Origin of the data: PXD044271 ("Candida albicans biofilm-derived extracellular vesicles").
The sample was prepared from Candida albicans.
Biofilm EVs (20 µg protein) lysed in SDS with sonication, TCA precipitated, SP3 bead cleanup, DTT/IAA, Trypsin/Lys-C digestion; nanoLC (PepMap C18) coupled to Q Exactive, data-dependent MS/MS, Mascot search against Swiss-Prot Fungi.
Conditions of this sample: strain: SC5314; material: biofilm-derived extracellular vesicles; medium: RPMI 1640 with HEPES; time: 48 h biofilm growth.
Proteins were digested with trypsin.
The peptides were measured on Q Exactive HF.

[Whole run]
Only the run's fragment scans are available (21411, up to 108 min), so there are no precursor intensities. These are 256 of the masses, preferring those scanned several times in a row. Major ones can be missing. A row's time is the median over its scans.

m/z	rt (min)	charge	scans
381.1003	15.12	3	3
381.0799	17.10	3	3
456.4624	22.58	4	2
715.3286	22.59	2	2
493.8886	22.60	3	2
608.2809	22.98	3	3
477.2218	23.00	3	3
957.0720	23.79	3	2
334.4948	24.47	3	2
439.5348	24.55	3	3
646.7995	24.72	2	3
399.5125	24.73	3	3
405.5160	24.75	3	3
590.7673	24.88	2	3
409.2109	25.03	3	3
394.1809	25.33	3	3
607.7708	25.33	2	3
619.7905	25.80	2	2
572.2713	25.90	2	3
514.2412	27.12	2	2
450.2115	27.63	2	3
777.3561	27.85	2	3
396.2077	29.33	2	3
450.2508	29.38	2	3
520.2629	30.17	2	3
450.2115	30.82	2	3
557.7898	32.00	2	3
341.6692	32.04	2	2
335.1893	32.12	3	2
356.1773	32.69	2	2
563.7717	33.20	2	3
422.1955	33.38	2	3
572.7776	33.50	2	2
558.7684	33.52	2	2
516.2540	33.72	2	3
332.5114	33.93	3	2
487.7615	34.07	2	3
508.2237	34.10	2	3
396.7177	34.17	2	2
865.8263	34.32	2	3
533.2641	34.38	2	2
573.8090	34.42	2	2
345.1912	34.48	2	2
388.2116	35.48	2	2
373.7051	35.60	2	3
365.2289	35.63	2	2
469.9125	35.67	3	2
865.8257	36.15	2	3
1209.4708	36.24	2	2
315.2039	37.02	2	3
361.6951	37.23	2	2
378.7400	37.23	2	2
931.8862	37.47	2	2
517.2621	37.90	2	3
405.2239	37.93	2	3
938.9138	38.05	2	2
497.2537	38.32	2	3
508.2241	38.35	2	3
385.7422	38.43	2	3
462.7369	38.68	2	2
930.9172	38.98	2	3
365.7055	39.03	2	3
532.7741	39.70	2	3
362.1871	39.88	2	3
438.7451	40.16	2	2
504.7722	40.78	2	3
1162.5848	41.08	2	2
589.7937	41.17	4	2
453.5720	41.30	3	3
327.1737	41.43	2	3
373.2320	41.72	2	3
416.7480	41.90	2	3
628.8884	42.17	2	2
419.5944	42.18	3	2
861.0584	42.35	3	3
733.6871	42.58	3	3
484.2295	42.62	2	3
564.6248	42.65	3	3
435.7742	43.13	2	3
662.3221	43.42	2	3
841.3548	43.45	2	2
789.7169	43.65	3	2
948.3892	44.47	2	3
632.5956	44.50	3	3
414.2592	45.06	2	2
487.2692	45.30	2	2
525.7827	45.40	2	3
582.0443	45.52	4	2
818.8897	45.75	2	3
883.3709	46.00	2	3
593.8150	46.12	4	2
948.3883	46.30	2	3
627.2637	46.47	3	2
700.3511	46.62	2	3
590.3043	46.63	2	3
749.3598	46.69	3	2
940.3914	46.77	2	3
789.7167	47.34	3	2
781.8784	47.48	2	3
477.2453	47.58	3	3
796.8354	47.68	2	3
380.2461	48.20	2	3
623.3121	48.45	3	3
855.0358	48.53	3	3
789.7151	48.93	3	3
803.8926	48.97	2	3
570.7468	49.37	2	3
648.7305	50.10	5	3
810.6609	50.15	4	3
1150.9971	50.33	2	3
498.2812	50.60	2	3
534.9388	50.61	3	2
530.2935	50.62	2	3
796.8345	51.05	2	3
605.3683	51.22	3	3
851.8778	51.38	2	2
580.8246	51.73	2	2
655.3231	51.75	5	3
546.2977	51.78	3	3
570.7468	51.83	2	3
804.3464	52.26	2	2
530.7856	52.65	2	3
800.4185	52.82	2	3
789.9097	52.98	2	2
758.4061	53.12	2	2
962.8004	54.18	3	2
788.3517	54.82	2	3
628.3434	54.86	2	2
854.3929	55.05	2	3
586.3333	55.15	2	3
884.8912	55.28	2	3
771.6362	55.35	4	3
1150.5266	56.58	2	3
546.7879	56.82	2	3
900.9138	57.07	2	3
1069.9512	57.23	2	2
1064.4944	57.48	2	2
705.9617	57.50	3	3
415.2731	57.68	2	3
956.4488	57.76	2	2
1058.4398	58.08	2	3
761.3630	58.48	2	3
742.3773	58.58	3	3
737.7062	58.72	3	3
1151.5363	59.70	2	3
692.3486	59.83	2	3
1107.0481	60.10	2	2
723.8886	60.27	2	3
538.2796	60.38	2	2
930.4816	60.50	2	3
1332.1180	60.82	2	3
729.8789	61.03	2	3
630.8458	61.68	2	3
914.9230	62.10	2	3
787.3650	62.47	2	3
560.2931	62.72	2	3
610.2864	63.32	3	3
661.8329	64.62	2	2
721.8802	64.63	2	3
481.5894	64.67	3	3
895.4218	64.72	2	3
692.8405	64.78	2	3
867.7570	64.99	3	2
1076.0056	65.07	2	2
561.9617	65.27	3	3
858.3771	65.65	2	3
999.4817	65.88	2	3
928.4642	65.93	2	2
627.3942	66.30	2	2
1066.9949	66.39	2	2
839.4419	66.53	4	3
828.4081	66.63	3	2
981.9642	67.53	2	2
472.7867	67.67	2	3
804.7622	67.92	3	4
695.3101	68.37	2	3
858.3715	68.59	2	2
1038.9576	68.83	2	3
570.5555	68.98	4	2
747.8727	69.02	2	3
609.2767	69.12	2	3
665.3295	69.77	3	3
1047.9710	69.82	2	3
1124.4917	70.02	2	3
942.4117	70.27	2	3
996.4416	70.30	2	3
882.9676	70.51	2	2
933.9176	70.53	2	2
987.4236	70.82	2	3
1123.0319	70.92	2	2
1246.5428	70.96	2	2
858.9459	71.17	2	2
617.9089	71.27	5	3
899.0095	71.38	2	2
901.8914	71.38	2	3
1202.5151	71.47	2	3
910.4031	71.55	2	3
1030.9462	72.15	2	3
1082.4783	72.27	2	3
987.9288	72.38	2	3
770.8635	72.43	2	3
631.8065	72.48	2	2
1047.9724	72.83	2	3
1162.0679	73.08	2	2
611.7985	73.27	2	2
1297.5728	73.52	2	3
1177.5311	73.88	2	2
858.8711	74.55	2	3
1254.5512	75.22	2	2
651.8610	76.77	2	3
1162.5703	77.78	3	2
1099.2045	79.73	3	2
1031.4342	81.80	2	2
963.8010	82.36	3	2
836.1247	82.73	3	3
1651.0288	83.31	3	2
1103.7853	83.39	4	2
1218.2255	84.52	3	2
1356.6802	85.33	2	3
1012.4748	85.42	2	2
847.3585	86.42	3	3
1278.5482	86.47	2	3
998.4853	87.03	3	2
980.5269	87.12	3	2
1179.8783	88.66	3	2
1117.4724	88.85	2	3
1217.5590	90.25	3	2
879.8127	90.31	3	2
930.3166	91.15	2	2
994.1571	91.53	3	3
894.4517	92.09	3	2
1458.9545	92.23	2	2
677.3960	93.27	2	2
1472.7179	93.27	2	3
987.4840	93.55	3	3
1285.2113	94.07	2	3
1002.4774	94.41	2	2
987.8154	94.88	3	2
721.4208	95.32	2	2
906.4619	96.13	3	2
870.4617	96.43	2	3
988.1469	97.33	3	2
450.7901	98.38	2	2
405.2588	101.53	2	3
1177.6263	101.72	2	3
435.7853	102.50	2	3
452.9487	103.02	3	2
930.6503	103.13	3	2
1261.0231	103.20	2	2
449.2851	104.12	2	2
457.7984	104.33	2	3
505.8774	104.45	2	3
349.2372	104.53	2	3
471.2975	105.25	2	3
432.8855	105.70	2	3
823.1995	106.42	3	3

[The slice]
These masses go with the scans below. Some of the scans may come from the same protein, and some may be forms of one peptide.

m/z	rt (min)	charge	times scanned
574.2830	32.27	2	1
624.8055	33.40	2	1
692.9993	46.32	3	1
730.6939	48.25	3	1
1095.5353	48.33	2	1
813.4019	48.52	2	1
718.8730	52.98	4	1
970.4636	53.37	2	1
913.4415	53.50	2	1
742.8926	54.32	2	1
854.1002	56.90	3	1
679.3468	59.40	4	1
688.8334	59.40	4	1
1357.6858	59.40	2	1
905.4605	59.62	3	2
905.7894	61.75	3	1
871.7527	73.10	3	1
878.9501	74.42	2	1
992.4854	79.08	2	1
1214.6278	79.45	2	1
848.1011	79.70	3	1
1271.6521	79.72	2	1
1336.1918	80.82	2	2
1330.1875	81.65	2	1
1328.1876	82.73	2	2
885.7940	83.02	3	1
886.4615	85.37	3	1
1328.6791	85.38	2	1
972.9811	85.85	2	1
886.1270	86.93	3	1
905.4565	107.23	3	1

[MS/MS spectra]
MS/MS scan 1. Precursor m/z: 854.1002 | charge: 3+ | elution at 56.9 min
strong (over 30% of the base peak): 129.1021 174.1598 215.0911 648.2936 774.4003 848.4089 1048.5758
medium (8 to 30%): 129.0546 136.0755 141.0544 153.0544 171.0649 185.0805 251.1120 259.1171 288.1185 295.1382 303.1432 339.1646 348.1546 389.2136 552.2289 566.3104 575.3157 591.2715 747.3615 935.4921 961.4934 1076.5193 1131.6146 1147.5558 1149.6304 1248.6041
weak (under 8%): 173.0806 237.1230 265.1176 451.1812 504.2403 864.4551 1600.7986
Proposed sequence: VAVTLHNEAITYTADITVGSDNQK, probability 0.99
Source protein: Secreted aspartic protease 5 (SAP5, P43094)
Annotation: 129.1021: y1-H2O | 136.0755: Imm-Y | 237.1230: TY-CO internal | 265.1176: TY internal | 288.1185: TAD internal | 389.2136: y3 | 451.1812: YTAD internal | 504.2403: y4 | 566.3104: b11-H2O++ | 575.3157: b11++ | 591.2715: y5 | 648.2936: y6 | 747.3615: y7 | 848.4089: y8 | 864.4551: b8 | 935.4921: b9 | 961.4934: y9 | 1048.5758: b10 | 1076.5193: y10 | 1131.6146: b11-H2O | 1147.5558: y11 | 1149.6304: b11 | 1248.6041: y12

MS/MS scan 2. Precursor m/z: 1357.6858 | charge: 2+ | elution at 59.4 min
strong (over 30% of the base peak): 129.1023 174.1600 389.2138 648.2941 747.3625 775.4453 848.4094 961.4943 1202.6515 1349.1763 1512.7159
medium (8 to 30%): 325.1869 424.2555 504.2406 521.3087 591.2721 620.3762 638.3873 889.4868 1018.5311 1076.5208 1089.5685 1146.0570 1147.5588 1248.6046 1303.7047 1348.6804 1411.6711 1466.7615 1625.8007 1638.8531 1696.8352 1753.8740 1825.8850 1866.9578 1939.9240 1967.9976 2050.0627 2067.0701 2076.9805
Against scan 1, the neutral mass is about 154.08 Da heavier. Shared peaks include that scan's y5, y6, y7, y8, y9, y10, y11 and y12. Moved by the same mass: that scan's b8 to 1018.5311 (b10 here), b9 to 1089.5685 (b11 here), b10 to 1202.6515 (b12 here), b11 to 1303.7047 (b13 here).
Proposed sequence: GPVAVTLHNEAITYTADITVGSDNQK, probability 0.99
Source protein: Secreted aspartic protease 5 (SAP5, P43094)
Annotation: 129.1023: y1-H2O | 325.1869: b4 | 389.2138: y3 | 424.2555: b5 | 504.2406: y4 | 591.2721: y5 | 620.3762: b7-H2O | 638.3873: b7 | 648.2941: y6 | 747.3625: y7 | 775.4453: b8 | 848.4094: y8 | 889.4868: b9 | 961.4943: y9 | 1018.5311: b10 | 1076.5208: y10 | 1089.5685: b11 | 1146.0570: y21++ | 1147.5588: y11 | 1202.6515: b12 | 1248.6046: y12 | 1303.7047: b13 | 1348.6804: prec-H2O++ | 1349.1763: prec-NH3++ | 1411.6711: y13 | 1466.7615: b14 | 1512.7159: y14 | 1625.8007: y15 | 1638.8531: b16 | 1696.8352: y16 | 1753.8740: b17 | 1825.8850: y17 | 1866.9578: b18 | 1939.9240: y18 | 1967.9976: b19 | 2050.0627: b20-NH3 | 2067.0701: b20 | 2076.9805: y19

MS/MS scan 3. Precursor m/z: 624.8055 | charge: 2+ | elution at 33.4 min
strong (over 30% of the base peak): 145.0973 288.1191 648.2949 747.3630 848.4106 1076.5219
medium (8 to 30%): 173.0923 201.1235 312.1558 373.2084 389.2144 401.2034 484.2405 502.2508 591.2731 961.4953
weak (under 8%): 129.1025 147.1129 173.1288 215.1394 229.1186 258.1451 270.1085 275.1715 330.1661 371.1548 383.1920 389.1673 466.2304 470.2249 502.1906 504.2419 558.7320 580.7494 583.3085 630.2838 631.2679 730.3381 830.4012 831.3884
Against scan 1, this peptide measures about 1311.68 Da lighter. Recurring here: scan 1's y3, y4, y5, y6, y7, y8, y9 and y10.
Proposed sequence: TADITVGSDNQK, probability 0.99
Source protein: Secreted aspartic protease 5 (SAP5, P43094)
Annotation: 129.1025: y1-H2O | 145.0973: a2 | 147.1129: y1 | 173.0923: b2 | 173.1288: TV-CO internal | 201.1235: TV internal | 215.1394: IT internal | 229.1186: DI internal | 258.1451: y2-NH3 | 270.1085: b3-H2O | 275.1715: y2 | 288.1191: b3 | 312.1558: DIT-H2O internal | 330.1661: DIT internal | 373.2084: a4 | 383.1920: b4-H2O | 389.2144: y3 | 401.2034: b4 | 484.2405: b5-H2O | 502.2508: b5 | 504.2419: y4 | 583.3085: b6-H2O | 591.2731: y5 | 630.2838: y6-H2O | 631.2679: y6-NH3 | 648.2949: y6 | 730.3381: y7-NH3 | 747.3630: y7 | 830.4012: y8-H2O | 831.3884: y8-NH3 | 848.4106: y8 | 961.4953: y9 | 1076.5219: y10

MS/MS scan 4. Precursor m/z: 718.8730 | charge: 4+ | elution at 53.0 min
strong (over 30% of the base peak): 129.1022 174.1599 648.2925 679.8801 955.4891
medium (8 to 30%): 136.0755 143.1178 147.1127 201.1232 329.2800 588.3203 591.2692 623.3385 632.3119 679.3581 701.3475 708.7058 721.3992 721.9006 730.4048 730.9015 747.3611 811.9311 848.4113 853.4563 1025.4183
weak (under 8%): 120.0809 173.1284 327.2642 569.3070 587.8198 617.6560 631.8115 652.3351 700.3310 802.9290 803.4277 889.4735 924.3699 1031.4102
Proposed sequence: RGPVAVTLHNEAITYTADITVGSDNQK selected as M+2, probability 0.90
Source protein: Secreted aspartic protease 5 (SAP5, P43094)
Annotation: 129.1022: y1-H2O | 136.0755: Imm-Y | 147.1127: y1 | 173.1284: VT-CO internal | 201.1232: VT internal | 587.8198: b11++ | 588.3203: b11++ iso1 | 591.2692: y5 | 623.3385: b12++ | 648.2925: y6 | 679.8801: b13++ | 708.7058: b20+++ | 721.3992: b14-H2O++ | 721.9006: b14-H2O++ iso1 | 730.4048: b14++ | 730.9015: b14++ iso1 | 747.3611: y7 | 802.9290: b15-H2O++ | 803.4277: b15-NH3++ | 811.9311: b15++ | 848.4113: y8 | 853.4563: b16-H2O++ | 955.4891: b18++

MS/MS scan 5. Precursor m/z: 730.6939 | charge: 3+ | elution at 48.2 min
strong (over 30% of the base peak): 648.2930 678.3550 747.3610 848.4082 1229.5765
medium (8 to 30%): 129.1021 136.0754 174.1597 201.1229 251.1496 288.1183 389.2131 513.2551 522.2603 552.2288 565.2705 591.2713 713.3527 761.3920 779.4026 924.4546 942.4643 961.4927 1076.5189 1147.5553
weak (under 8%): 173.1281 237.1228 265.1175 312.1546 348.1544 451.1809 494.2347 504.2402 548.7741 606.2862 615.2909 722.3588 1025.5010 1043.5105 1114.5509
Compared with scan 1, this peptide measures about 370.22 Da lighter. The peaks in common include that scan's y4, y5, y6, y7, y8, y9, y10 and y11. Moved by the same mass: scan 1's b8 to 494.2347 (b4 here), b9 to 565.2705 (b5 here), b10 to 678.3550 (b6 here), b11 to 779.4026 (b7 here).
Proposed sequence: LHNEAITYTADITVGSDNQK, probability 0.99
Source protein: Secreted aspartic protease 5 (SAP5, P43094)
Annotation: 129.1021: y1-H2O | 136.0754: Imm-Y | 173.1281: TV-CO internal | 201.1229: TV internal | 237.1228: TY-CO internal | 251.1496: b2 | 265.1175: TY internal | 288.1183: TAD internal | 389.2131: y3 | 451.1809: YTAD internal | 494.2347: b4 | 504.2402: y4 | 513.2551: b9-H2O++ | 522.2603: b9++ | 548.7741: b10-H2O++ | 565.2705: b5 | 591.2713: y5 | 606.2862: b11-H2O++ | 615.2909: b11++ | 648.2930: y6 | 678.3550: b6 | 713.3527: b13-H2O++ | 722.3588: b13++ | 747.3610: y7 | 761.3920: b7-H2O | 779.4026: b7 | 848.4082: y8 | 924.4546: b8-H2O | 942.4643: b8 | 961.4927: y9 | 1025.5010: b9-H2O | 1043.5105: b9 | 1076.5189: y10 | 1114.5509: b10 | 1147.5553: y11 | 1229.5765: b11

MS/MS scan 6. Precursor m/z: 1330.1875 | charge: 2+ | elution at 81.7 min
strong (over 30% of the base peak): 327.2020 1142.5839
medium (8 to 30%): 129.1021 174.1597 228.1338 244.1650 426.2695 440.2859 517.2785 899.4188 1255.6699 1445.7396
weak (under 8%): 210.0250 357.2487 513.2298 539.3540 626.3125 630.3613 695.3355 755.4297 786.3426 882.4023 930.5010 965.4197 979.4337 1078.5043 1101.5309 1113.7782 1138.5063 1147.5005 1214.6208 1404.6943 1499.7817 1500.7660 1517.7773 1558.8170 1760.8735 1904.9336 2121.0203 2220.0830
Proposed sequence: LNVIVDTGSSDLW(kyn)IPDSNVIC(cam)IPK, probability 0.90
Source protein: Secreted aspartic protease 5 (SAP5, P43094)
Annotation: 129.1021: y1-H2O | 228.1338: b2 | 244.1650: y2 | 327.2020: b3 | 357.2487: y3 | 426.2695: NVIV internal | 440.2859: b4 | 513.2298: PDSNV internal | 517.2785: y4 | 539.3540: b5 | 626.3125: PDSNVI internal | 630.3613: y5 | 755.4297: b7 | 930.5010: y8 | 1101.5309: b11 | 1142.5839: y10 | 1214.6208: b12 | 1255.6699: y11 | 1404.6943: b13 | 1445.7396: y12 | 1499.7817: b14-H2O | 1500.7660: b14-NH3 | 1517.7773: b14 | 1558.8170: y13 | 1760.8735: y15 | 1904.9336: y17 | 2121.0203: y19 | 2220.0830: y20

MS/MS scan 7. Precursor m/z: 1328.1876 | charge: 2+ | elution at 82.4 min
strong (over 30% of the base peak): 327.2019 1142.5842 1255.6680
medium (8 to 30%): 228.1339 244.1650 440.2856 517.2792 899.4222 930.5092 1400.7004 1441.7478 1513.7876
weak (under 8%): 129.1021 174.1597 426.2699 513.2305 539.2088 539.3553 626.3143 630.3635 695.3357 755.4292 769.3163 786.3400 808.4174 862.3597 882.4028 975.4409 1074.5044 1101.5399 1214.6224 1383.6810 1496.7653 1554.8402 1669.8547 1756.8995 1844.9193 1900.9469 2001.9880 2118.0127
Against scan 6, this peptide measures about 4.00 Da lighter. The peaks in common include scan 6's b11, b12, y2, y4, y5, y8, y10 and y11. Moved by the same mass: scan 6's b13 to 1400.7004, b14 to 1513.7876, y12 to 1441.7478, y13 to 1554.8402, y15 to 1756.8995.
Proposed sequence: LNVIVDTGSSDLWIPDSNVIC(cam)IPK, probability 0.99
Source protein: Secreted aspartic protease 5 (SAP5, P43094)
Annotation: 129.1021: y1-H2O | 228.1339: b2 | 244.1650: y2 | 327.2019: b3 | 426.2699: NVIV internal | 440.2856: b4 | 513.2305: PDSNV internal | 517.2792: y4 | 539.3553: b5 | 626.3143: PDSNVI internal | 630.3635: y5 | 755.4292: b7 | 930.5092: y8 | 1101.5399: b11 | 1142.5842: y10 | 1214.6224: b12 | 1255.6680: y11 | 1383.6810: b13-NH3 | 1400.7004: b13 | 1441.7478: y12 | 1496.7653: b14-NH3 | 1513.7876: b14 | 1554.8402: y13 | 1669.8547: y14 | 1756.8995: y15 | 1900.9469: y17 | 2001.9880: y18

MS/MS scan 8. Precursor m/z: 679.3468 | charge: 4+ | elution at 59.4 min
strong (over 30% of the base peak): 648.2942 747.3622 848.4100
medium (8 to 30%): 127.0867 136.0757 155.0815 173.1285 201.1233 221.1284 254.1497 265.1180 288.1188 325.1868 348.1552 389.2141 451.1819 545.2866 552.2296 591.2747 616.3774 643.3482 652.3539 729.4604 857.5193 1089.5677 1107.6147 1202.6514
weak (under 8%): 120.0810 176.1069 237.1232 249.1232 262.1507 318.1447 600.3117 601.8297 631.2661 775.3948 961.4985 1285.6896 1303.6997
The same neutral mass as scan 2, in a different charge state and at about the same time. Recurring here: scan 2's b12, b13, y3, y5, y6, y7, y8 and y9.
Proposed sequence: GPVAVTLHNEAITYTADITVGSDNQK, probability 0.90
Source protein: Secreted aspartic protease 5 (SAP5, P43094)
Annotation: 127.0867: a2 | 136.0757: Imm-Y | 155.0815: b2 | 173.1285: VT-CO internal | 201.1233: VT internal | 237.1232: TY-CO internal | 254.1497: b3 | 265.1180: TY internal | 288.1188: TAD internal | 325.1868: b4 | 389.2141: y3 | 451.1819: YTAD internal | 545.2866: b11++ | 591.2747: y5 | 601.8297: b12++ | 631.2661: y6-NH3 | 643.3482: b13-H2O++ | 648.2942: y6 | 652.3539: b13++ | 747.3622: y7 | 848.4100: y8 | 961.4985: y9 | 1089.5677: b11 | 1202.6514: b12 | 1285.6896: b13-H2O | 1303.6997: b13
Probably co-isolated: FTSYQLQLLSR (2+), giving 249.1232: b2 | 262.1507: y2 | 616.3774: y5 | 729.4604: y6 | 857.5193: y7 | 1107.6147: y9

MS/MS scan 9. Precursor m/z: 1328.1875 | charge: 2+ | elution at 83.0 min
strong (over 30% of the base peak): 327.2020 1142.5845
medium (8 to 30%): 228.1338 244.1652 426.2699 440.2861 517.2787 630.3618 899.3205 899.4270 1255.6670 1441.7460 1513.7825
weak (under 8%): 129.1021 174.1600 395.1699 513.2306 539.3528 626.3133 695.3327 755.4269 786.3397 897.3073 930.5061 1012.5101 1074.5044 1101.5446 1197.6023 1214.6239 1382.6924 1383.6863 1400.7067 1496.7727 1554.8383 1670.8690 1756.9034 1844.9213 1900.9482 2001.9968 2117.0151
Same precursor as scan 7. Shared peaks include that scan's y8, y10, y11, y12, y13, y15, y17 and y18.
Proposed sequence: LNVIVDTGSSDLWIPDSNVIC(cam)IPK, probability 0.99
Source protein: Secreted aspartic protease 5 (SAP5, P43094)
Annotation: 129.1021: y1-H2O | 228.1338: b2 | 244.1652: y2 | 327.2020: b3 | 426.2699: NVIV internal | 440.2861: b4 | 513.2306: PDSNV internal | 517.2787: y4 | 539.3528: b5 | 626.3133: PDSNVI internal | 630.3618: y5 | 755.4269: b7 | 930.5061: y8 | 1101.5446: b11 | 1142.5845: y10 | 1197.6023: b12-NH3 | 1214.6239: b12 | 1255.6670: y11 | 1382.6924: b13-H2O | 1383.6863: b13-NH3 | 1400.7067: b13 | 1441.7460: y12 | 1496.7727: b14-NH3 | 1513.7825: b14 | 1554.8383: y13 | 1756.9034: y15 | 1900.9482: y17 | 2001.9968: y18 | 2117.0151: y19

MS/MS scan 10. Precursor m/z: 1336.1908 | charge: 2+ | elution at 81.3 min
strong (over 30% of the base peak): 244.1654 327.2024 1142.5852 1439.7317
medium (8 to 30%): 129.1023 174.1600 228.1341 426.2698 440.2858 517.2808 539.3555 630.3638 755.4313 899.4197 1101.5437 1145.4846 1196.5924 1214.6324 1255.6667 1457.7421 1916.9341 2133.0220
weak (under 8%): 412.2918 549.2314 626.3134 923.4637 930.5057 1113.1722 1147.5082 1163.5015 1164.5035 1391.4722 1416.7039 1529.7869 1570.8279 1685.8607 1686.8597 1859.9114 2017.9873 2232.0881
Compared with scan 7, this peptide measures about 16.01 Da heavier. Shared peaks include that scan's b11, b12, y2, y4, y5, y8, y10 and y11. Shifted by that mass: scan 7's b13 to 1416.7039, b14 to 1529.7869, y12 to 1457.7421, y13 to 1570.8279, y14 to 1685.8607.
Proposed sequence: LNVIVDTGSSDLW(ox)IPDSNVIC(cam)IPK, probability 0.90
Source protein: Secreted aspartic protease 5 (SAP5, P43094)
Annotation: 129.1023: y1-H2O | 228.1341: b2 | 244.1654: y2 | 327.2024: b3 | 412.2918: a4 | 426.2698: NVIV internal | 440.2858: b4 | 517.2808: y4 | 539.3555: b5 | 626.3134: PDSNVI internal | 630.3638: y5 | 755.4313: b7 | 930.5057: y8 | 1101.5437: b11 | 1142.5852: y10 | 1214.6324: b12 | 1255.6667: y11 | 1416.7039: b13 | 1439.7317: y12-H2O | 1457.7421: y12 | 1529.7869: b14 | 1570.8279: y13 | 1685.8607: y14 | 1686.8597: y14 iso1 | 1859.9114: y16 | 1916.9341: y17 | 2017.9873: y18 | 2133.0220: y19 | 2232.0881: y20

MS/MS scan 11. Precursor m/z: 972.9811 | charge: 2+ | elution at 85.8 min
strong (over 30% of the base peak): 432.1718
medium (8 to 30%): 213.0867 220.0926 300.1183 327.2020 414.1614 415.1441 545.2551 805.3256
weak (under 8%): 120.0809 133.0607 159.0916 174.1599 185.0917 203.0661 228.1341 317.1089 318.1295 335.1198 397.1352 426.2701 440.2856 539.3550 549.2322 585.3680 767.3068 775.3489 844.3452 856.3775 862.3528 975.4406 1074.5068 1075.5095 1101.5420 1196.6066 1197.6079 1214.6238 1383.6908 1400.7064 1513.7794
Against scan 9, the neutral mass is about 710.41 Da lighter. The peaks in common include scan 9's b2, b3, b4, b5, b11, b12, b13 and b14. Moved by the same mass: that scan's y8 to 220.0926 (y2 here), y10 to 432.1718 (y4 here), y11 to 545.2551 (y5 here).
Proposed sequence: LNVIVDTGSSDLWIPDSN, probability 0.99
Source protein: Secreted aspartic protease 5 (SAP5, P43094)
Annotation: 133.0607: y1 | 159.0916: Imm-W | 185.0917: PD-CO internal | 203.0661: y2-NH3 | 213.0867: PD internal | 220.0926: y2 | 228.1341: b2 | 300.1183: PDS internal | 317.1089: y3-H2O | 327.2020: b3 | 335.1198: y3 | 414.1614: y4-H2O | 415.1441: y4-NH3 | 426.2701: NVIV internal | 432.1718: y4 | 440.2856: b4 | 539.3550: b5 | 545.2551: y5 | 1101.5420: b11 | 1196.6066: b12-H2O | 1197.6079: b12-NH3 | 1214.6238: b12 | 1400.7064: b13 | 1513.7794: b14

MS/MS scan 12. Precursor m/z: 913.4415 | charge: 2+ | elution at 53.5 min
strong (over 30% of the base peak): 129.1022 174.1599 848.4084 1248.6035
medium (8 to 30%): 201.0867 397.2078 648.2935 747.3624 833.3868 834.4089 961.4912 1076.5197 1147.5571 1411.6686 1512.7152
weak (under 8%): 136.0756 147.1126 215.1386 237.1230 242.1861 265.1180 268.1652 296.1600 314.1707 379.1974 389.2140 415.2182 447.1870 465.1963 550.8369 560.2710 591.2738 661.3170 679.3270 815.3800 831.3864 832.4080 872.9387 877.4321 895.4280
Compared with scan 5, this peptide measures about 364.19 Da lighter. Recurring here: that scan's y3, y5, y6, y7, y8, y9, y10 and y11. Moved by the same mass: that scan's b6 to 314.1707 (b3 here), b7 to 415.2182 (b4 here), b9 to 679.3270 (b6 here).
Proposed sequence: EAITYTADITVGSDNQK, probability 0.99
Source protein: Secreted aspartic protease 5 (SAP5, P43094)
Annotation: 129.1022: y1-H2O | 136.0756: Imm-Y | 147.1126: y1 | 201.0867: b2 | 215.1386: IT internal | 237.1230: TY-CO internal | 265.1180: TY internal | 296.1600: b3-H2O | 314.1707: b3 | 389.2140: y3 | 397.2078: b4-H2O | 415.2182: b4 | 560.2710: b5-H2O | 591.2738: y5 | 648.2935: y6 | 661.3170: b6-H2O | 679.3270: b6 | 747.3624: y7 | 831.3864: y8-NH3 | 848.4084: y8 | 961.4912: y9 | 1076.5197: y10 | 1147.5571: y11 | 1248.6035: y12 | 1411.6686: y13 | 1512.7152: y14

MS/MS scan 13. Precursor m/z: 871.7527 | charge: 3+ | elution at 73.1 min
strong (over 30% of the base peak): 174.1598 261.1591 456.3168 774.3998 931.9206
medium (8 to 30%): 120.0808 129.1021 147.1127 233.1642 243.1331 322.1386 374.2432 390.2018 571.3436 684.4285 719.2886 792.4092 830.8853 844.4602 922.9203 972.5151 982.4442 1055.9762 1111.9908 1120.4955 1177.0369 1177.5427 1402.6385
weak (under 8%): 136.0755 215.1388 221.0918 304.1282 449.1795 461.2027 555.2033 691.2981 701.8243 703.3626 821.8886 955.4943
Proposed sequence: LFLEFTPSEFPVDETGRDGDVDK, probability 0.90
Source protein: Secreted aspartic protease 5 (SAP5, P43094)
Annotation: 120.0808: Imm-F | 129.1021: y1-H2O | 147.1127: y1 | 233.1642: a2 | 261.1591: b2 | 374.2432: b3 | 390.2018: FLE internal | 461.2027: PSEF internal | 701.8243: y13++ | 922.9203: y17-H2O++ | 931.9206: y17++ | 982.4442: y18++ | 1055.9762: y19++ | 1111.9908: y20-NH3++ | 1120.4955: y20++ | 1177.0369: y21++ | 1177.5427: y21++ iso1 | 1402.6385: y13

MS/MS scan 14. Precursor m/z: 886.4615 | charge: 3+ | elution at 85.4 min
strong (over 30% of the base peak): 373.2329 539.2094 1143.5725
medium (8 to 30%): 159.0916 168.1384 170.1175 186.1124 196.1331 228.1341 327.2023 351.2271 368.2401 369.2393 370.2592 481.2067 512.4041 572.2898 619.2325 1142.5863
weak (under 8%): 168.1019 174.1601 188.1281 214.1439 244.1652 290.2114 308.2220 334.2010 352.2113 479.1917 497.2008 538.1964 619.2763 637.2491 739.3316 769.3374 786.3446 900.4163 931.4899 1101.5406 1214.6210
Proposed sequence: LNVIVDTGSSDLWIPDSN(deam)VIC(cam)IPK selected as M+1, probability 0.55
Source protein: Secreted aspartic protease 5 (SAP5, P43094), if the peptide is right
Annotation: 159.0916: Imm-W | 228.1341: b2 | 244.1652: y2 | 327.2023: b3 | 572.2898: y10++ | 931.4899: y8 | 1101.5406: b11 | 1143.5725: y10 | 1214.6210: b12

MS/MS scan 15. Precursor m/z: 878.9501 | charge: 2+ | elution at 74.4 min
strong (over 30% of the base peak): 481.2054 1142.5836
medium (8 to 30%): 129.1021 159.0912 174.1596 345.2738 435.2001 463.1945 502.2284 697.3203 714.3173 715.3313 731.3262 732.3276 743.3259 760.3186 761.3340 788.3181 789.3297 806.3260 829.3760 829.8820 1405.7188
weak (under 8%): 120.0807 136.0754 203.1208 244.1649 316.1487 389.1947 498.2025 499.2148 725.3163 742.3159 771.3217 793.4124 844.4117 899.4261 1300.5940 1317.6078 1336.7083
Compared with scan 9, the neutral mass is about 898.47 Da lighter. Shared peaks include that scan's y2 and y10. Shifted by that mass: that scan's b12 to 316.1487 (b3 here), b13 to 502.2284 (b4 here).
Proposed sequence: SDLWIPDSNVIC(cam)IPK, probability 0.75
Source protein: Secreted aspartic protease 5 (SAP5, P43094), if the peptide is right
Annotation: 129.1021: y1-H2O | 159.0912: Imm-W | 244.1649: y2 | 316.1487: b3 | 502.2284: b4 | 1142.5836: y10

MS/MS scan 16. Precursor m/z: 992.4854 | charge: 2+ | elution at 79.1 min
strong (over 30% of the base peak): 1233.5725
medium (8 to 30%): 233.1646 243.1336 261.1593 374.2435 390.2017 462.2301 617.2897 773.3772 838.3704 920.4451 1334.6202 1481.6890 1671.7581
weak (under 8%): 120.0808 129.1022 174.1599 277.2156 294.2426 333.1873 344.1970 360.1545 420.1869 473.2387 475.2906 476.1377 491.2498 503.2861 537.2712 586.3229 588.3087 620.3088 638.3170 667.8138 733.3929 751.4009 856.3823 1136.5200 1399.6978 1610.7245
Compared with scan 13, the neutral mass is about 629.28 Da lighter. The peaks in common include that scan's b2 and b3. Shifted by that mass, divided by the ion's charge: that scan's y17++ to 617.2897 (y11++ here), y18++ to 667.8138 (y12++ here).
Proposed sequence: LFLEFTPSEFPVDETGR, probability 0.99
Source protein: Secreted aspartic protease 5 (SAP5, P43094)
Annotation: 120.0808: Imm-F | 233.1646: a2 | 243.1336: LE internal | 261.1593: b2 | 333.1873: y3 | 344.1970: FPV internal | 374.2435: b3 | 390.2017: FLE internal | 462.2301: y4 | 473.2387: EFPV internal | 475.2906: a4 | 491.2498: LEFT internal | 503.2861: b4 | 537.2712: FLEF internal | 617.2897: y11++ | 667.8138: y12++ | 733.3929: b6-H2O | 751.4009: b6 | 773.3772: y7 | 920.4451: y8 | 1136.5200: y10 | 1233.5725: y11 | 1334.6202: y12 | 1481.6890: y13 | 1610.7245: y14

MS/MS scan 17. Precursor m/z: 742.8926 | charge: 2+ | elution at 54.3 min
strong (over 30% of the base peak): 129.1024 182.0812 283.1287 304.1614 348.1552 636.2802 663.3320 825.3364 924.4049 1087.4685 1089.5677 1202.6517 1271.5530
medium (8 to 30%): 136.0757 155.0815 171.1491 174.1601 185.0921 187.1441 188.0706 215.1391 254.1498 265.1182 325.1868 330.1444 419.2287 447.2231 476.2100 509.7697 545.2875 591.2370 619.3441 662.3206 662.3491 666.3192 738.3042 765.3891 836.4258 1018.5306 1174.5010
Relative to scan 2, this peptide measures about 1229.59 Da lighter. Recurring here: scan 2's b4, b10, b11 and b12. Shifted by that mass: that scan's y13 to 182.0812 (y1 here), y14 to 283.1287 (y2 here).
Proposed sequence: GPVAVTLHNEAITY, probability 0.99
Source protein: Secreted aspartic protease 5 (SAP5, P43094)
Annotation: 136.0757: Imm-Y | 155.0815: b2 | 182.0812: y1 | 254.1498: b3 | 265.1182: y2-H2O | 283.1287: y2 | 325.1868: b4 | 509.7697: b10++ | 545.2875: b11++ | 1018.5306: b10 | 1089.5677: b11 | 1202.6517: b12

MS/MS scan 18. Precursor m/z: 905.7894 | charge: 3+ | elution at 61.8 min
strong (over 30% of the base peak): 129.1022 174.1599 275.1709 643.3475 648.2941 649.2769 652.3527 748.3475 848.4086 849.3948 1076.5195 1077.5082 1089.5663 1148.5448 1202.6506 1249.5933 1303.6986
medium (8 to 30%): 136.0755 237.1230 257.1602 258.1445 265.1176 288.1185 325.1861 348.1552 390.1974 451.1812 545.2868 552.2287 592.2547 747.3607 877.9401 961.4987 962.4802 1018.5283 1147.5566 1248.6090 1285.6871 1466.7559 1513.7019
Compared with scan 8, the neutral mass is about 0.99 Da heavier. Recurring here: scan 8's b4, b11, b11++, b12, b13 and b13++. Moved by the same mass: that scan's y3 to 390.1974, y5 to 592.2547, y6 to 649.2769, y7 to 748.3475, y8 to 849.3948.
Proposed sequence: GPVAVTLHNEAITYTADITVGSDN(deam)QK, probability 0.99
Source protein: Secreted aspartic protease 5 (SAP5, P43094)
Annotation: 129.1022: y1-H2O | 136.0755: Imm-Y | 237.1230: TY-CO internal | 257.1602: y2-H2O | 258.1445: y2-NH3 | 265.1176: TY internal | 275.1709: y2 | 288.1185: y5-NH3++ | 325.1861: b4 | 390.1974: y3 | 451.1812: YTAD internal | 545.2868: b11++ | 592.2547: y5 | 643.3475: b13-H2O++ | 649.2769: y6 | 652.3527: b13++ | 748.3475: y7 | 849.3948: y8 | 962.4802: y9 | 1018.5283: b10 | 1077.5082: y10 | 1089.5663: b11 | 1148.5448: y11 | 1202.6506: b12 | 1249.5933: y12 | 1285.6871: b13-H2O | 1303.6986: b13 | 1466.7559: b14 | 1513.7019: y14

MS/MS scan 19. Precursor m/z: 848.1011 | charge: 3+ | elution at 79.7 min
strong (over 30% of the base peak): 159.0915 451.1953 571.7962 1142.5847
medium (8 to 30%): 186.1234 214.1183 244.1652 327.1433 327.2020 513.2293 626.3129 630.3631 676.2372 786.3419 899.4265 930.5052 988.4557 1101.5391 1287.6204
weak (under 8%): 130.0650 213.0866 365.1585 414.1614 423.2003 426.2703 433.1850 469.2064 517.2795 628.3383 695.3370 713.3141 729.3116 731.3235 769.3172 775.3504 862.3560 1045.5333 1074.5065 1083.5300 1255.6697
Relative to scan 9, this peptide measures about 113.08 Da lighter. Shared peaks include scan 9's y2, y4, y5, y8, y10 and y11. Moved by the same mass: scan 9's b3 to 214.1183 (b2 here), b4 to 327.2020 (b3 here), b5 to 426.2703 (b4 here), b11 to 988.4557 (b10 here), b12 to 1101.5391 (b11 here).
Proposed sequence: NVIVDTGSSDLWIPDSNVIC(cam)IPK, probability 0.99
Source protein: Secreted aspartic protease 5 (SAP5, P43094)
Annotation: 159.0915: Imm-W | 186.1234: a2 | 213.0866: PD internal | 214.1183: b2 | 244.1652: y2 | 327.2020: b3 | 414.1614: PDSN internal | 426.2703: b4 | 513.2293: PDSNV internal | 517.2795: y4 | 571.7962: y10++ | 626.3129: PDSNVI internal | 628.3383: y11++ | 630.3631: y5 | 930.5052: y8 | 988.4557: b10 | 1045.5333: y9 | 1083.5300: b11-H2O | 1101.5391: b11 | 1142.5847: y10 | 1255.6697: y11 | 1287.6204: b12

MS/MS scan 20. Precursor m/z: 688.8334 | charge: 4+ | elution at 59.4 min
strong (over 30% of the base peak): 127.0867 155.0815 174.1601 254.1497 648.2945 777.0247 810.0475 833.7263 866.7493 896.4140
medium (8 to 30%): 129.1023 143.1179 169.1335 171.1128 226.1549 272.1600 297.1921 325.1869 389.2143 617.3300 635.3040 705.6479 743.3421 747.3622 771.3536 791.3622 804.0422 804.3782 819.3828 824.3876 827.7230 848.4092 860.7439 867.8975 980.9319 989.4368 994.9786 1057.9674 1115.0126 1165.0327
Relative to scan 8, this peptide measures about 37.95 Da heavier. Shared peaks include scan 8's b2, b3, b4, y3, y6, y7 and y8.
Proposed sequence: GPVAVTLHNEAITYTADITVGSDNQK with a calcium ion in place of two protons (+37.947 Da); the site is not settled, probability 0.90
Source protein: Secreted aspartic protease 5 (SAP5, P43094)
Annotation: 127.0867: a2 | 129.1023: y1-H2O | 143.1179: VA-CO internal | 155.0815: b2 | 171.1128: VA internal | 226.1549: a3 | 254.1497: b3 | 272.1600: AVT internal | 297.1921: a4 | 325.1869: b4 | 389.2143: y3 | 648.2945: y6 | 705.6479: y19+++ | 743.3421: y20+++ | 747.3622: y7 | 777.0247: y21+++ | 810.0475: y22+++ | 833.7263: y23+++ | 848.4092: y8 | 866.7493: y24+++ | 867.8975: y16++ | 896.4140: b17++ | 980.9319: y18-NH3++ | 989.4368: y18++ | 1057.9674: y19++ | 1165.0327: y21++

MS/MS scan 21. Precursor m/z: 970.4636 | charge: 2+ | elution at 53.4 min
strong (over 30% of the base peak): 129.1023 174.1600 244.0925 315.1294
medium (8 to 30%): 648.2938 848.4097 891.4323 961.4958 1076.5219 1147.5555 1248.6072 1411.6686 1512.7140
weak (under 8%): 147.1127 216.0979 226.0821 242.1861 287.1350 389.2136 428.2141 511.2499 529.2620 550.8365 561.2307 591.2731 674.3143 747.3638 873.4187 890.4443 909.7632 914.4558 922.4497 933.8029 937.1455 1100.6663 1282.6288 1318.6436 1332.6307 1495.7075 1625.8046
Against scan 12, the neutral mass is about 114.04 Da heavier. Shared peaks include scan 12's y7, y8, y9, y10, y11, y12, y13 and y14. Moved by the same mass: that scan's b2 to 315.1294 (b3 here), b3 to 428.2141 (b4 here), b4 to 529.2620 (b5 here).
Proposed sequence: NEAITYTADITVGSDNQK, probability 0.99
Source protein: Secreted aspartic protease 5 (SAP5, P43094)
Annotation: 129.1023: y1-H2O | 147.1127: y1 | 216.0979: a2 | 226.0821: b2-H2O | 244.0925: b2 | 287.1350: a3 | 315.1294: b3 | 389.2136: y3 | 428.2141: b4 | 511.2499: b5-H2O | 529.2620: b5 | 591.2731: y5 | 648.2938: y6 | 674.3143: b6-H2O | 747.3638: y7 | 848.4097: y8 | 961.4958: y9 | 1076.5219: y10 | 1147.5555: y11 | 1248.6072: y12 | 1332.6307: b13-NH3 | 1411.6686: y13 | 1512.7140: y14 | 1625.8046: y15

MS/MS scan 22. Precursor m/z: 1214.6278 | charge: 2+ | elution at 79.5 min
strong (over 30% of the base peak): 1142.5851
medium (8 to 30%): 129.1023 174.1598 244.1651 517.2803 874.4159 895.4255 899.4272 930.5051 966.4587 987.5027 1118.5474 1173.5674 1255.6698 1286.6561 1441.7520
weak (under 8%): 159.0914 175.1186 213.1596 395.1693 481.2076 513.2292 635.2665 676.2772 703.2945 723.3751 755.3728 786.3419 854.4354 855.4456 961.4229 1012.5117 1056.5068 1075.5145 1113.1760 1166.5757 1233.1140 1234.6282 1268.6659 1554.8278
Against scan 19, this peptide measures about 114.04 Da lighter. The peaks in common include that scan's y2, y4, y8, y10 and y11. Shifted by that mass: scan 19's b3 to 213.1596 (b2 here), b10 to 874.4159 (b9 here), b11 to 987.5027 (b10 here), b12 to 1173.5674 (b11 here).
Proposed sequence: VIVDTGSSDLWIPDSNVIC(cam)IPK, probability 0.90
Source protein: Secreted aspartic protease 5 (SAP5, P43094)
Annotation: 129.1023: y1-H2O | 159.0914: Imm-W | 213.1596: b2 | 244.1651: y2 | 513.2292: PDSNV internal | 517.2803: y4 | 874.4159: b9 | 930.5051: y8 | 987.5027: b10 | 1142.5851: y10 | 1173.5674: b11 | 1255.6698: y11 | 1268.6659: b12-H2O | 1286.6561: b12 | 1441.7520: y12 | 1554.8278: y13

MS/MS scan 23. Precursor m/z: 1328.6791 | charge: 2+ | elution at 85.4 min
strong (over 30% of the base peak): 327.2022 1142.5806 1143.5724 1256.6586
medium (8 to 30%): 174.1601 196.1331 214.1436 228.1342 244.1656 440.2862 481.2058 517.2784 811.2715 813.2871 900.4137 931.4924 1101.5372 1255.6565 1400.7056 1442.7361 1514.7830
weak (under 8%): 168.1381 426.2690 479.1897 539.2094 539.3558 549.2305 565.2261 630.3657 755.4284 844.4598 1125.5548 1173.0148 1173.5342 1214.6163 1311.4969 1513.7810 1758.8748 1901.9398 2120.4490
Against scan 7, the neutral mass is about 0.98 Da heavier. Recurring here: scan 7's b7, b11, b12, b13, b14, y2, y4 and y5. Shifted by that mass: that scan's y8 to 931.4924, y10 to 1143.5724, y11 to 1256.6586, y12 to 1442.7361, y17 to 1901.9398.
Proposed sequence: LNVIVDTGSSDLWIPDSN(deam)VIC(cam)IPK, probability 0.95
Source protein: Secreted aspartic protease 5 (SAP5, P43094)
Annotation: 228.1342: b2 | 244.1656: y2 | 327.2022: b3 | 426.2690: NVIV internal | 440.2862: b4 | 517.2784: y4 | 539.3558: b5 | 630.3657: y5 | 755.4284: b7 | 844.4598: y7 | 931.4924: y8 | 1101.5372: b11 | 1125.5548: y10-H2O | 1143.5724: y10 | 1214.6163: b12 | 1256.6586: y11 | 1400.7056: b13 | 1442.7361: y12 | 1513.7810: b14 | 1514.7830: b14 iso1 | 1901.9398: y17

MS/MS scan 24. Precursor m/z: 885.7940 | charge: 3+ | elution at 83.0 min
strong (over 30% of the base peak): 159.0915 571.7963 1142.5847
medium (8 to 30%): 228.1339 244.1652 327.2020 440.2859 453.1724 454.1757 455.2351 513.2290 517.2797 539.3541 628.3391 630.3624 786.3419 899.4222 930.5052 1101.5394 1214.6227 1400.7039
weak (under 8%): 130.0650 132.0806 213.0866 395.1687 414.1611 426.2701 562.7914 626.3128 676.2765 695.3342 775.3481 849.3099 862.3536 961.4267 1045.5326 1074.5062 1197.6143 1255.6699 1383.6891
The same neutral mass as scan 9, in a different charge state and at about the same time. The peaks in common include that scan's b12, b13, y2, y4, y5, y8, y10 and y11.
Proposed sequence: LNVIVDTGSSDLWIPDSNVIC(cam)IPK, probability 0.99
Source protein: Secreted aspartic protease 5 (SAP5, P43094)
Annotation: 159.0915: Imm-W | 213.0866: PD internal | 228.1339: b2 | 244.1652: y2 | 327.2020: b3 | 414.1611: PDSN internal | 426.2701: NVIV internal | 440.2859: b4 | 513.2290: PDSNV internal | 517.2797: y4 | 539.3541: b5 | 562.7914: y10-H2O++ | 571.7963: y10++ | 626.3128: PDSNVI internal | 628.3391: y11++ | 630.3624: y5 | 930.5052: y8 | 1045.5326: y9 | 1101.5394: b11 | 1142.5847: y10 | 1214.6227: b12 | 1255.6699: y11 | 1400.7039: b13

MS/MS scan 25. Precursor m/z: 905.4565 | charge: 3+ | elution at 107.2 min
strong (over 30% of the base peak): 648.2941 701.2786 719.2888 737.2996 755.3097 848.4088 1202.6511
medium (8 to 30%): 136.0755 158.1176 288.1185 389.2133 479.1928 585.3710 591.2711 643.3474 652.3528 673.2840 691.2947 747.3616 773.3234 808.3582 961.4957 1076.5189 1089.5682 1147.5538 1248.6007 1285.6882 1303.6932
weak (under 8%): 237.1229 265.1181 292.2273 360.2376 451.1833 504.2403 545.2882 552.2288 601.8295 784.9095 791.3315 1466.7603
Same neutral mass as scan 2, in a different charge state, but 48 min later. The peaks in common include scan 2's y5, y6, y7, y8, y9, y10, y11 and y12.
Proposed sequence: GPVAVTLHNEAITYTADITVGSDNQK, probability 0.99
Source protein: Secreted aspartic protease 5 (SAP5, P43094)
Annotation: 136.0755: Imm-Y | 237.1229: TY-CO internal | 265.1181: TY internal | 288.1185: TAD internal | 389.2133: y3 | 451.1833: YTAD internal | 504.2403: y4 | 545.2882: b11++ | 591.2711: y5 | 601.8295: b12++ | 643.3474: b13-H2O++ | 648.2941: y6 | 652.3528: b13++ | 747.3616: y7 | 848.4088: y8 | 961.4957: y9 | 1076.5189: y10 | 1089.5682: b11 | 1147.5538: y11 | 1202.6511: b12 | 1248.6007: y12 | 1285.6882: b13-H2O | 1303.6932: b13 | 1466.7603: b14

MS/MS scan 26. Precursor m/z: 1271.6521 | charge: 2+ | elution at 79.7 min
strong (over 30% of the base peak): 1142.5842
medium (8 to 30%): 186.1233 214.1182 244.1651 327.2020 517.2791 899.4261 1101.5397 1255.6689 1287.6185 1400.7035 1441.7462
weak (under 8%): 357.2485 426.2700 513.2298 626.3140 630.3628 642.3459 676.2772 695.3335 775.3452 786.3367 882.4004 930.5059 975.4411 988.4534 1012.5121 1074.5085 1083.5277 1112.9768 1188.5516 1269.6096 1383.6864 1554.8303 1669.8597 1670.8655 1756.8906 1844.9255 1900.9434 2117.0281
The same neutral mass as scan 19, in a different charge state and at about the same time. Recurring here: that scan's b11, b12, y2, y4, y5, y8, y10 and y11.
Proposed sequence: NVIVDTGSSDLWIPDSNVIC(cam)IPK, probability 0.99
Source protein: Secreted aspartic protease 5 (SAP5, P43094)
Annotation: 186.1233: a2 | 214.1182: b2 | 244.1651: y2 | 327.2020: b3 | 357.2485: y3 | 426.2700: b4 | 513.2298: PDSNV internal | 517.2791: y4 | 626.3140: PDSNVI internal | 630.3628: y5 | 642.3459: b6 | 930.5059: y8 | 988.4534: b10 | 1083.5277: b11-H2O | 1101.5397: b11 | 1142.5842: y10 | 1255.6689: y11 | 1269.6096: b12-H2O | 1287.6185: b12 | 1383.6864: b13-NH3 | 1400.7035: b13 | 1441.7462: y12 | 1554.8303: y13 | 1669.8597: y14 | 1670.8655: y14 iso1 | 1756.8906: y15 | 1900.9434: y17 | 2117.0281: y19

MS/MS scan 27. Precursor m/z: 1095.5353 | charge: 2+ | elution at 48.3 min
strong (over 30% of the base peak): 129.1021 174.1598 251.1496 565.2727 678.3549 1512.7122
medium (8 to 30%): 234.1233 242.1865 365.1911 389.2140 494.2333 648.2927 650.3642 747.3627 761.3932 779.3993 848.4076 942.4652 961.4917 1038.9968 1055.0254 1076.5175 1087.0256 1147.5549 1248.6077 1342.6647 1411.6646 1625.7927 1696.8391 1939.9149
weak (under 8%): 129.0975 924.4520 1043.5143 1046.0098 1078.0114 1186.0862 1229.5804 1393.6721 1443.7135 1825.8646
The same neutral mass as scan 5, in a different charge state and at about the same time. Shared peaks include scan 5's b11, y3, y6, y7, y8, y9, y10 and y11.
Proposed sequence: LHNEAITYTADITVGSDNQK, probability 0.99
Source protein: Secreted aspartic protease 5 (SAP5, P43094)
Annotation: 129.1021: y1-H2O | 251.1496: b2 | 365.1911: b3 | 389.2140: y3 | 494.2333: b4 | 565.2727: b5 | 648.2927: y6 | 650.3642: a6 | 678.3549: b6 | 747.3627: y7 | 761.3932: b7-H2O | 779.3993: b7 | 848.4076: y8 | 924.4520: b8-H2O | 942.4652: b8 | 961.4917: y9 | 1038.9968: y19++ | 1043.5143: b9 | 1076.5175: y10 | 1087.0256: prec-NH3++ | 1147.5549: y11 | 1229.5804: b11 | 1248.6077: y12 | 1342.6647: b12 | 1393.6721: y13-H2O | 1411.6646: y13 | 1443.7135: b13 | 1512.7122: y14 | 1625.7927: y15 | 1696.8391: y16 | 1825.8646: y17 | 1939.9149: y18

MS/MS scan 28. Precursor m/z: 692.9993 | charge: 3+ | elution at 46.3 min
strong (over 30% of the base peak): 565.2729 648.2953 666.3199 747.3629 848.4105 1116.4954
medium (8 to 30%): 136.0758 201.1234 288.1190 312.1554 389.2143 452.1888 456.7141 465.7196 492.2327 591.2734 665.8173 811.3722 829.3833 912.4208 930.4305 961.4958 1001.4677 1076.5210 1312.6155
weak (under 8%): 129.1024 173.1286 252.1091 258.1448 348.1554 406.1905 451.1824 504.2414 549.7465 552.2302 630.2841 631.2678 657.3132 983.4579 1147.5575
Relative to scan 27, the neutral mass is about 113.08 Da lighter. The peaks in common include that scan's y3, y6, y7, y8, y9, y10 and y11. Moved by the same mass: that scan's b3 to 252.1091 (b2 here), b5 to 452.1888 (b4 here), b6 to 565.2729 (b5 here), b7 to 666.3199 (b6 here), b8 to 829.3833 (b7 here).
Proposed sequence: HNEAITYTADITVGSDNQK, probability 0.99
Source protein: Secreted aspartic protease 5 (SAP5, P43094)
Annotation: 129.1024: y1-H2O | 136.0758: Imm-Y | 173.1286: TV-CO internal | 201.1234: TV internal | 252.1091: b2 | 258.1448: y2-NH3 | 288.1190: TAD internal | 389.2143: y3 | 406.1905: b7-H2O++ | 451.1824: YTAD internal | 452.1888: b4 | 456.7141: b8-H2O++ | 465.7196: b8++ | 492.2327: b9-H2O++ | 504.2414: y4 | 549.7465: b10-H2O++ | 565.2729: b5 | 591.2734: y5 | 630.2841: y6-H2O | 631.2678: y6-NH3 | 648.2953: y6 | 665.8173: b12++ | 666.3199: b6 | 747.3629: y7 | 811.3722: b7-H2O | 829.3833: b7 | 848.4105: y8 | 912.4208: b8-H2O | 930.4305: b8 | 961.4958: y9 | 983.4579: b9-H2O | 1001.4677: b9 | 1076.5210: y10 | 1116.4954: b10 | 1147.5575: y11 | 1312.6155: b12-H2O

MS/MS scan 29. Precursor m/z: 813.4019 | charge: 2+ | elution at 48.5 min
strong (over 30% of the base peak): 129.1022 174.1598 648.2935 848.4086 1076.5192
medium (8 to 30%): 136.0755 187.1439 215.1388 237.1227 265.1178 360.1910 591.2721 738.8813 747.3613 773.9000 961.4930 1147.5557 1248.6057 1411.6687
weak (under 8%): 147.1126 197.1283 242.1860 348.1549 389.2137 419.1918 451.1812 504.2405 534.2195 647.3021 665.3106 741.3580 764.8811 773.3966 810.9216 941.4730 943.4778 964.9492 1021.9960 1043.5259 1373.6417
Against scan 12, this peptide measures about 200.08 Da lighter. Shared peaks include scan 12's y6, y7, y8, y9, y10, y11, y12 and y13. Moved by the same mass: that scan's b4 to 215.1388 (b2 here).
Proposed sequence: ITYTADITVGSDNQK, probability 0.99
Source protein: Secreted aspartic protease 5 (SAP5, P43094)
Annotation: 129.1022: y1-H2O | 136.0755: Imm-Y | 147.1126: y1 | 187.1439: a2 | 197.1283: b2-H2O | 215.1388: b2 | 237.1227: TY-CO internal | 265.1178: TY internal | 360.1910: b3-H2O | 389.2137: y3 | 451.1812: YTAD internal | 504.2405: y4 | 591.2721: y5 | 647.3021: b6-H2O | 648.2935: y6 | 665.3106: b6 | 747.3613: y7 | 848.4086: y8 | 943.4778: y9-H2O | 961.4930: y9 | 1076.5192: y10 | 1147.5557: y11 | 1248.6057: y12 | 1411.6687: y13

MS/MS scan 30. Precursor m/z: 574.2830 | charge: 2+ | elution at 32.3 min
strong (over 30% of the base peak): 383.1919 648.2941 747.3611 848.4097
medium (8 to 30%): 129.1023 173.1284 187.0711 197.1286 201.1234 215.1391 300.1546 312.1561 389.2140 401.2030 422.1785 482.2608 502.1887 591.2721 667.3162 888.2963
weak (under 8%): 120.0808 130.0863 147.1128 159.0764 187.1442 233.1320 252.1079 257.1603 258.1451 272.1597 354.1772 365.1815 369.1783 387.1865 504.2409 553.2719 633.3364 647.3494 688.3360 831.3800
Compared with scan 3, this peptide measures about 101.05 Da lighter. The peaks in common include that scan's y1, y3, y4, y5, y6, y7 and y8. Shifted by that mass: that scan's b3 to 187.0711 (b2 here), b4 to 300.1546 (b3 here), b5 to 401.2030 (b4 here).
Proposed sequence: ADITVGSDNQK, probability 0.99
Source protein: Secreted aspartic protease 5 (SAP5, P43094)
Annotation: 129.1023: y1-H2O | 130.0863: y1-NH3 | 147.1128: y1 | 159.0764: a2 | 173.1284: TV-CO internal | 187.0711: b2 | 187.1442: IT-CO internal | 197.1286: IT-H2O internal | 201.1234: TV internal | 215.1391: IT internal | 257.1603: y2-H2O | 258.1451: y2-NH3 | 272.1597: a3 | 300.1546: b3 | 365.1815: y7-H2O++ | 383.1919: b4-H2O | 389.2140: y3 | 401.2030: b4 | 482.2608: b5-H2O | 504.2409: y4 | 591.2721: y5 | 648.2941: y6 | 747.3611: y7 | 831.3800: y8-NH3 | 848.4097: y8

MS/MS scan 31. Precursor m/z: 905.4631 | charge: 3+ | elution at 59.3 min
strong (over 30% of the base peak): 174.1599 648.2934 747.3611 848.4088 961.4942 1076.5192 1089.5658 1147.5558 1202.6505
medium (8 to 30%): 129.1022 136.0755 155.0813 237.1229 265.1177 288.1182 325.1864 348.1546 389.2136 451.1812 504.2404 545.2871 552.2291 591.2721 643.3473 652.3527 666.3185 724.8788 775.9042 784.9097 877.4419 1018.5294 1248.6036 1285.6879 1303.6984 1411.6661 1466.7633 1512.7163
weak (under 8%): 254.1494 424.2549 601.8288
Same neutral mass as scan 8, in a different charge state and at about the same time. Shared peaks include scan 8's b13, b13++, y3, y5, y6, y7, y8 and y9.
Proposed sequence: GPVAVTLHNEAITYTADITVGSDNQK, probability 0.99
Source protein: Secreted aspartic protease 5 (SAP5, P43094)
Annotation: 129.1022: y1-H2O | 136.0755: Imm-Y | 155.0813: b2 | 237.1229: TY-CO internal | 254.1494: b3 | 265.1177: TY internal | 288.1182: TAD internal | 325.1864: b4 | 389.2136: y3 | 424.2549: b5 | 451.1812: YTAD internal | 504.2404: y4 | 545.2871: b11++ | 591.2721: y5 | 601.8288: b12++ | 643.3473: b13-H2O++ | 648.2934: y6 | 652.3527: b13++ | 724.8788: b14-H2O++ | 747.3611: y7 | 848.4088: y8 | 877.4419: b17++ | 961.4942: y9 | 1018.5294: b10 | 1076.5192: y10 | 1089.5658: b11 | 1147.5558: y11 | 1202.6505: b12 | 1248.6036: y12 | 1285.6879: b13-H2O | 1303.6984: b13 | 1411.6661: y13 | 1466.7633: b14 | 1512.7163: y14

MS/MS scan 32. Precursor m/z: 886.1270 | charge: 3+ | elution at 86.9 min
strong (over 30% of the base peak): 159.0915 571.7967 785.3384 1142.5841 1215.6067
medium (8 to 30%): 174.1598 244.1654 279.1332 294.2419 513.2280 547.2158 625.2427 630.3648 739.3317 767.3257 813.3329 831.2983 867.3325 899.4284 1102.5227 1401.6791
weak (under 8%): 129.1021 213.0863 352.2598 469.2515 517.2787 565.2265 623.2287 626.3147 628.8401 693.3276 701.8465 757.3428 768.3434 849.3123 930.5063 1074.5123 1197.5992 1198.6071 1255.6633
Same neutral mass as scan 23, in a different charge state, but 2 min later. A modification may sit on another residue here, which would move the fragments between the two sites. The peaks in common include that scan's y2, y4 and y5.
Proposed sequence: LN(deam)VIVDTGSSDLWIPDSNVIC(cam)IPK, probability 0.80
Source protein: Secreted aspartic protease 5 (SAP5, P43094), if the peptide is right
Annotation: 129.1021: y1-H2O | 159.0915: Imm-W | 213.0863: PD internal | 244.1654: y2 | 513.2280: PDSNV internal | 517.2787: y4 | 571.7967: y10++ | 626.3147: PDSNVI internal | 630.3648: y5 | 930.5063: y8 | 1102.5227: b11 | 1142.5841: y10 | 1197.5992: b12-H2O | 1198.6071: b12-H2O iso1 | 1215.6067: b12 | 1255.6633: y11 | 1401.6791: b13

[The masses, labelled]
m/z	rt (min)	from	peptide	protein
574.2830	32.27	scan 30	ADITVGSDNQK	SAP5
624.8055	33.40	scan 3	TADITVGSDNQK	SAP5
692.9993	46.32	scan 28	HNEAITYTADITVGSDNQK	SAP5
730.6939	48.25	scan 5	LHNEAITYTADITVGSDNQK	SAP5
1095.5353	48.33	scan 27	LHNEAITYTADITVGSDNQK	SAP5
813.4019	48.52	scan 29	ITYTADITVGSDNQK	SAP5
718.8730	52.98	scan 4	RGPVAVTLHNEAITYTADITVGSDNQK selected as M+2	SAP5
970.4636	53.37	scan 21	NEAITYTADITVGSDNQK	SAP5
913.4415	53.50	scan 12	EAITYTADITVGSDNQK	SAP5
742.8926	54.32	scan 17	GPVAVTLHNEAITY	SAP5
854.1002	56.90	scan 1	VAVTLHNEAITYTADITVGSDNQK	SAP5
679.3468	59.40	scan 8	GPVAVTLHNEAITYTADITVGSDNQK	SAP5
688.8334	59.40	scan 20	GPVAVTLHNEAITYTADITVGSDNQK, carrying a calcium ion in place of two protons (+37.947 Da) at an undetermined site	SAP5
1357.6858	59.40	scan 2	GPVAVTLHNEAITYTADITVGSDNQK	SAP5
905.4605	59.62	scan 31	GPVAVTLHNEAITYTADITVGSDNQK	SAP5
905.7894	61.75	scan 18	GPVAVTLHNEAITYTADITVGSDN(deam)QK	SAP5
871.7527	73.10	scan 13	LFLEFTPSEFPVDETGRDGDVDK	SAP5
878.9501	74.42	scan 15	SDLWIPDSNVIC(cam)IPK (uncertain)	SAP5, if the peptide is right
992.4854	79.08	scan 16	LFLEFTPSEFPVDETGR	SAP5
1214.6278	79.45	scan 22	VIVDTGSSDLWIPDSNVIC(cam)IPK	SAP5
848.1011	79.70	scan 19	NVIVDTGSSDLWIPDSNVIC(cam)IPK	SAP5
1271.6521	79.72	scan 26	NVIVDTGSSDLWIPDSNVIC(cam)IPK	SAP5
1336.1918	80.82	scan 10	LNVIVDTGSSDLW(ox)IPDSNVIC(cam)IPK	SAP5
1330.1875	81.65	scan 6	LNVIVDTGSSDLW(kyn)IPDSNVIC(cam)IPK	SAP5
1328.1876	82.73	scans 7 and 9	LNVIVDTGSSDLWIPDSNVIC(cam)IPK	SAP5
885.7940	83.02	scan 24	LNVIVDTGSSDLWIPDSNVIC(cam)IPK	SAP5
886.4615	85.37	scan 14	LNVIVDTGSSDLWIPDSN(deam)VIC(cam)IPK selected as M+1 (uncertain)	SAP5, if the peptide is right
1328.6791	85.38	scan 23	LNVIVDTGSSDLWIPDSN(deam)VIC(cam)IPK	SAP5
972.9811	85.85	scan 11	LNVIVDTGSSDLWIPDSN	SAP5
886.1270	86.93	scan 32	LN(deam)VIVDTGSSDLWIPDSNVIC(cam)IPK (uncertain)	SAP5, if the peptide is right
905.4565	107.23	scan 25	GPVAVTLHNEAITYTADITVGSDNQK	SAP5

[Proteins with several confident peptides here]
- Scans 1, 2, 3, 4, 5, 6, 7, 8, 9, 10, 11, 12, 13, 16, 17, 18, 19, 20, 21, 22, 23, 24, 25, 26, 27, 28, 29, 30 and 31: 17 peptides of Secreted aspartic protease 5 (SAP5, P43094). These scans cover residues 53-126 of its 418 residues. Scans 14, 15 and 32 may belong here too.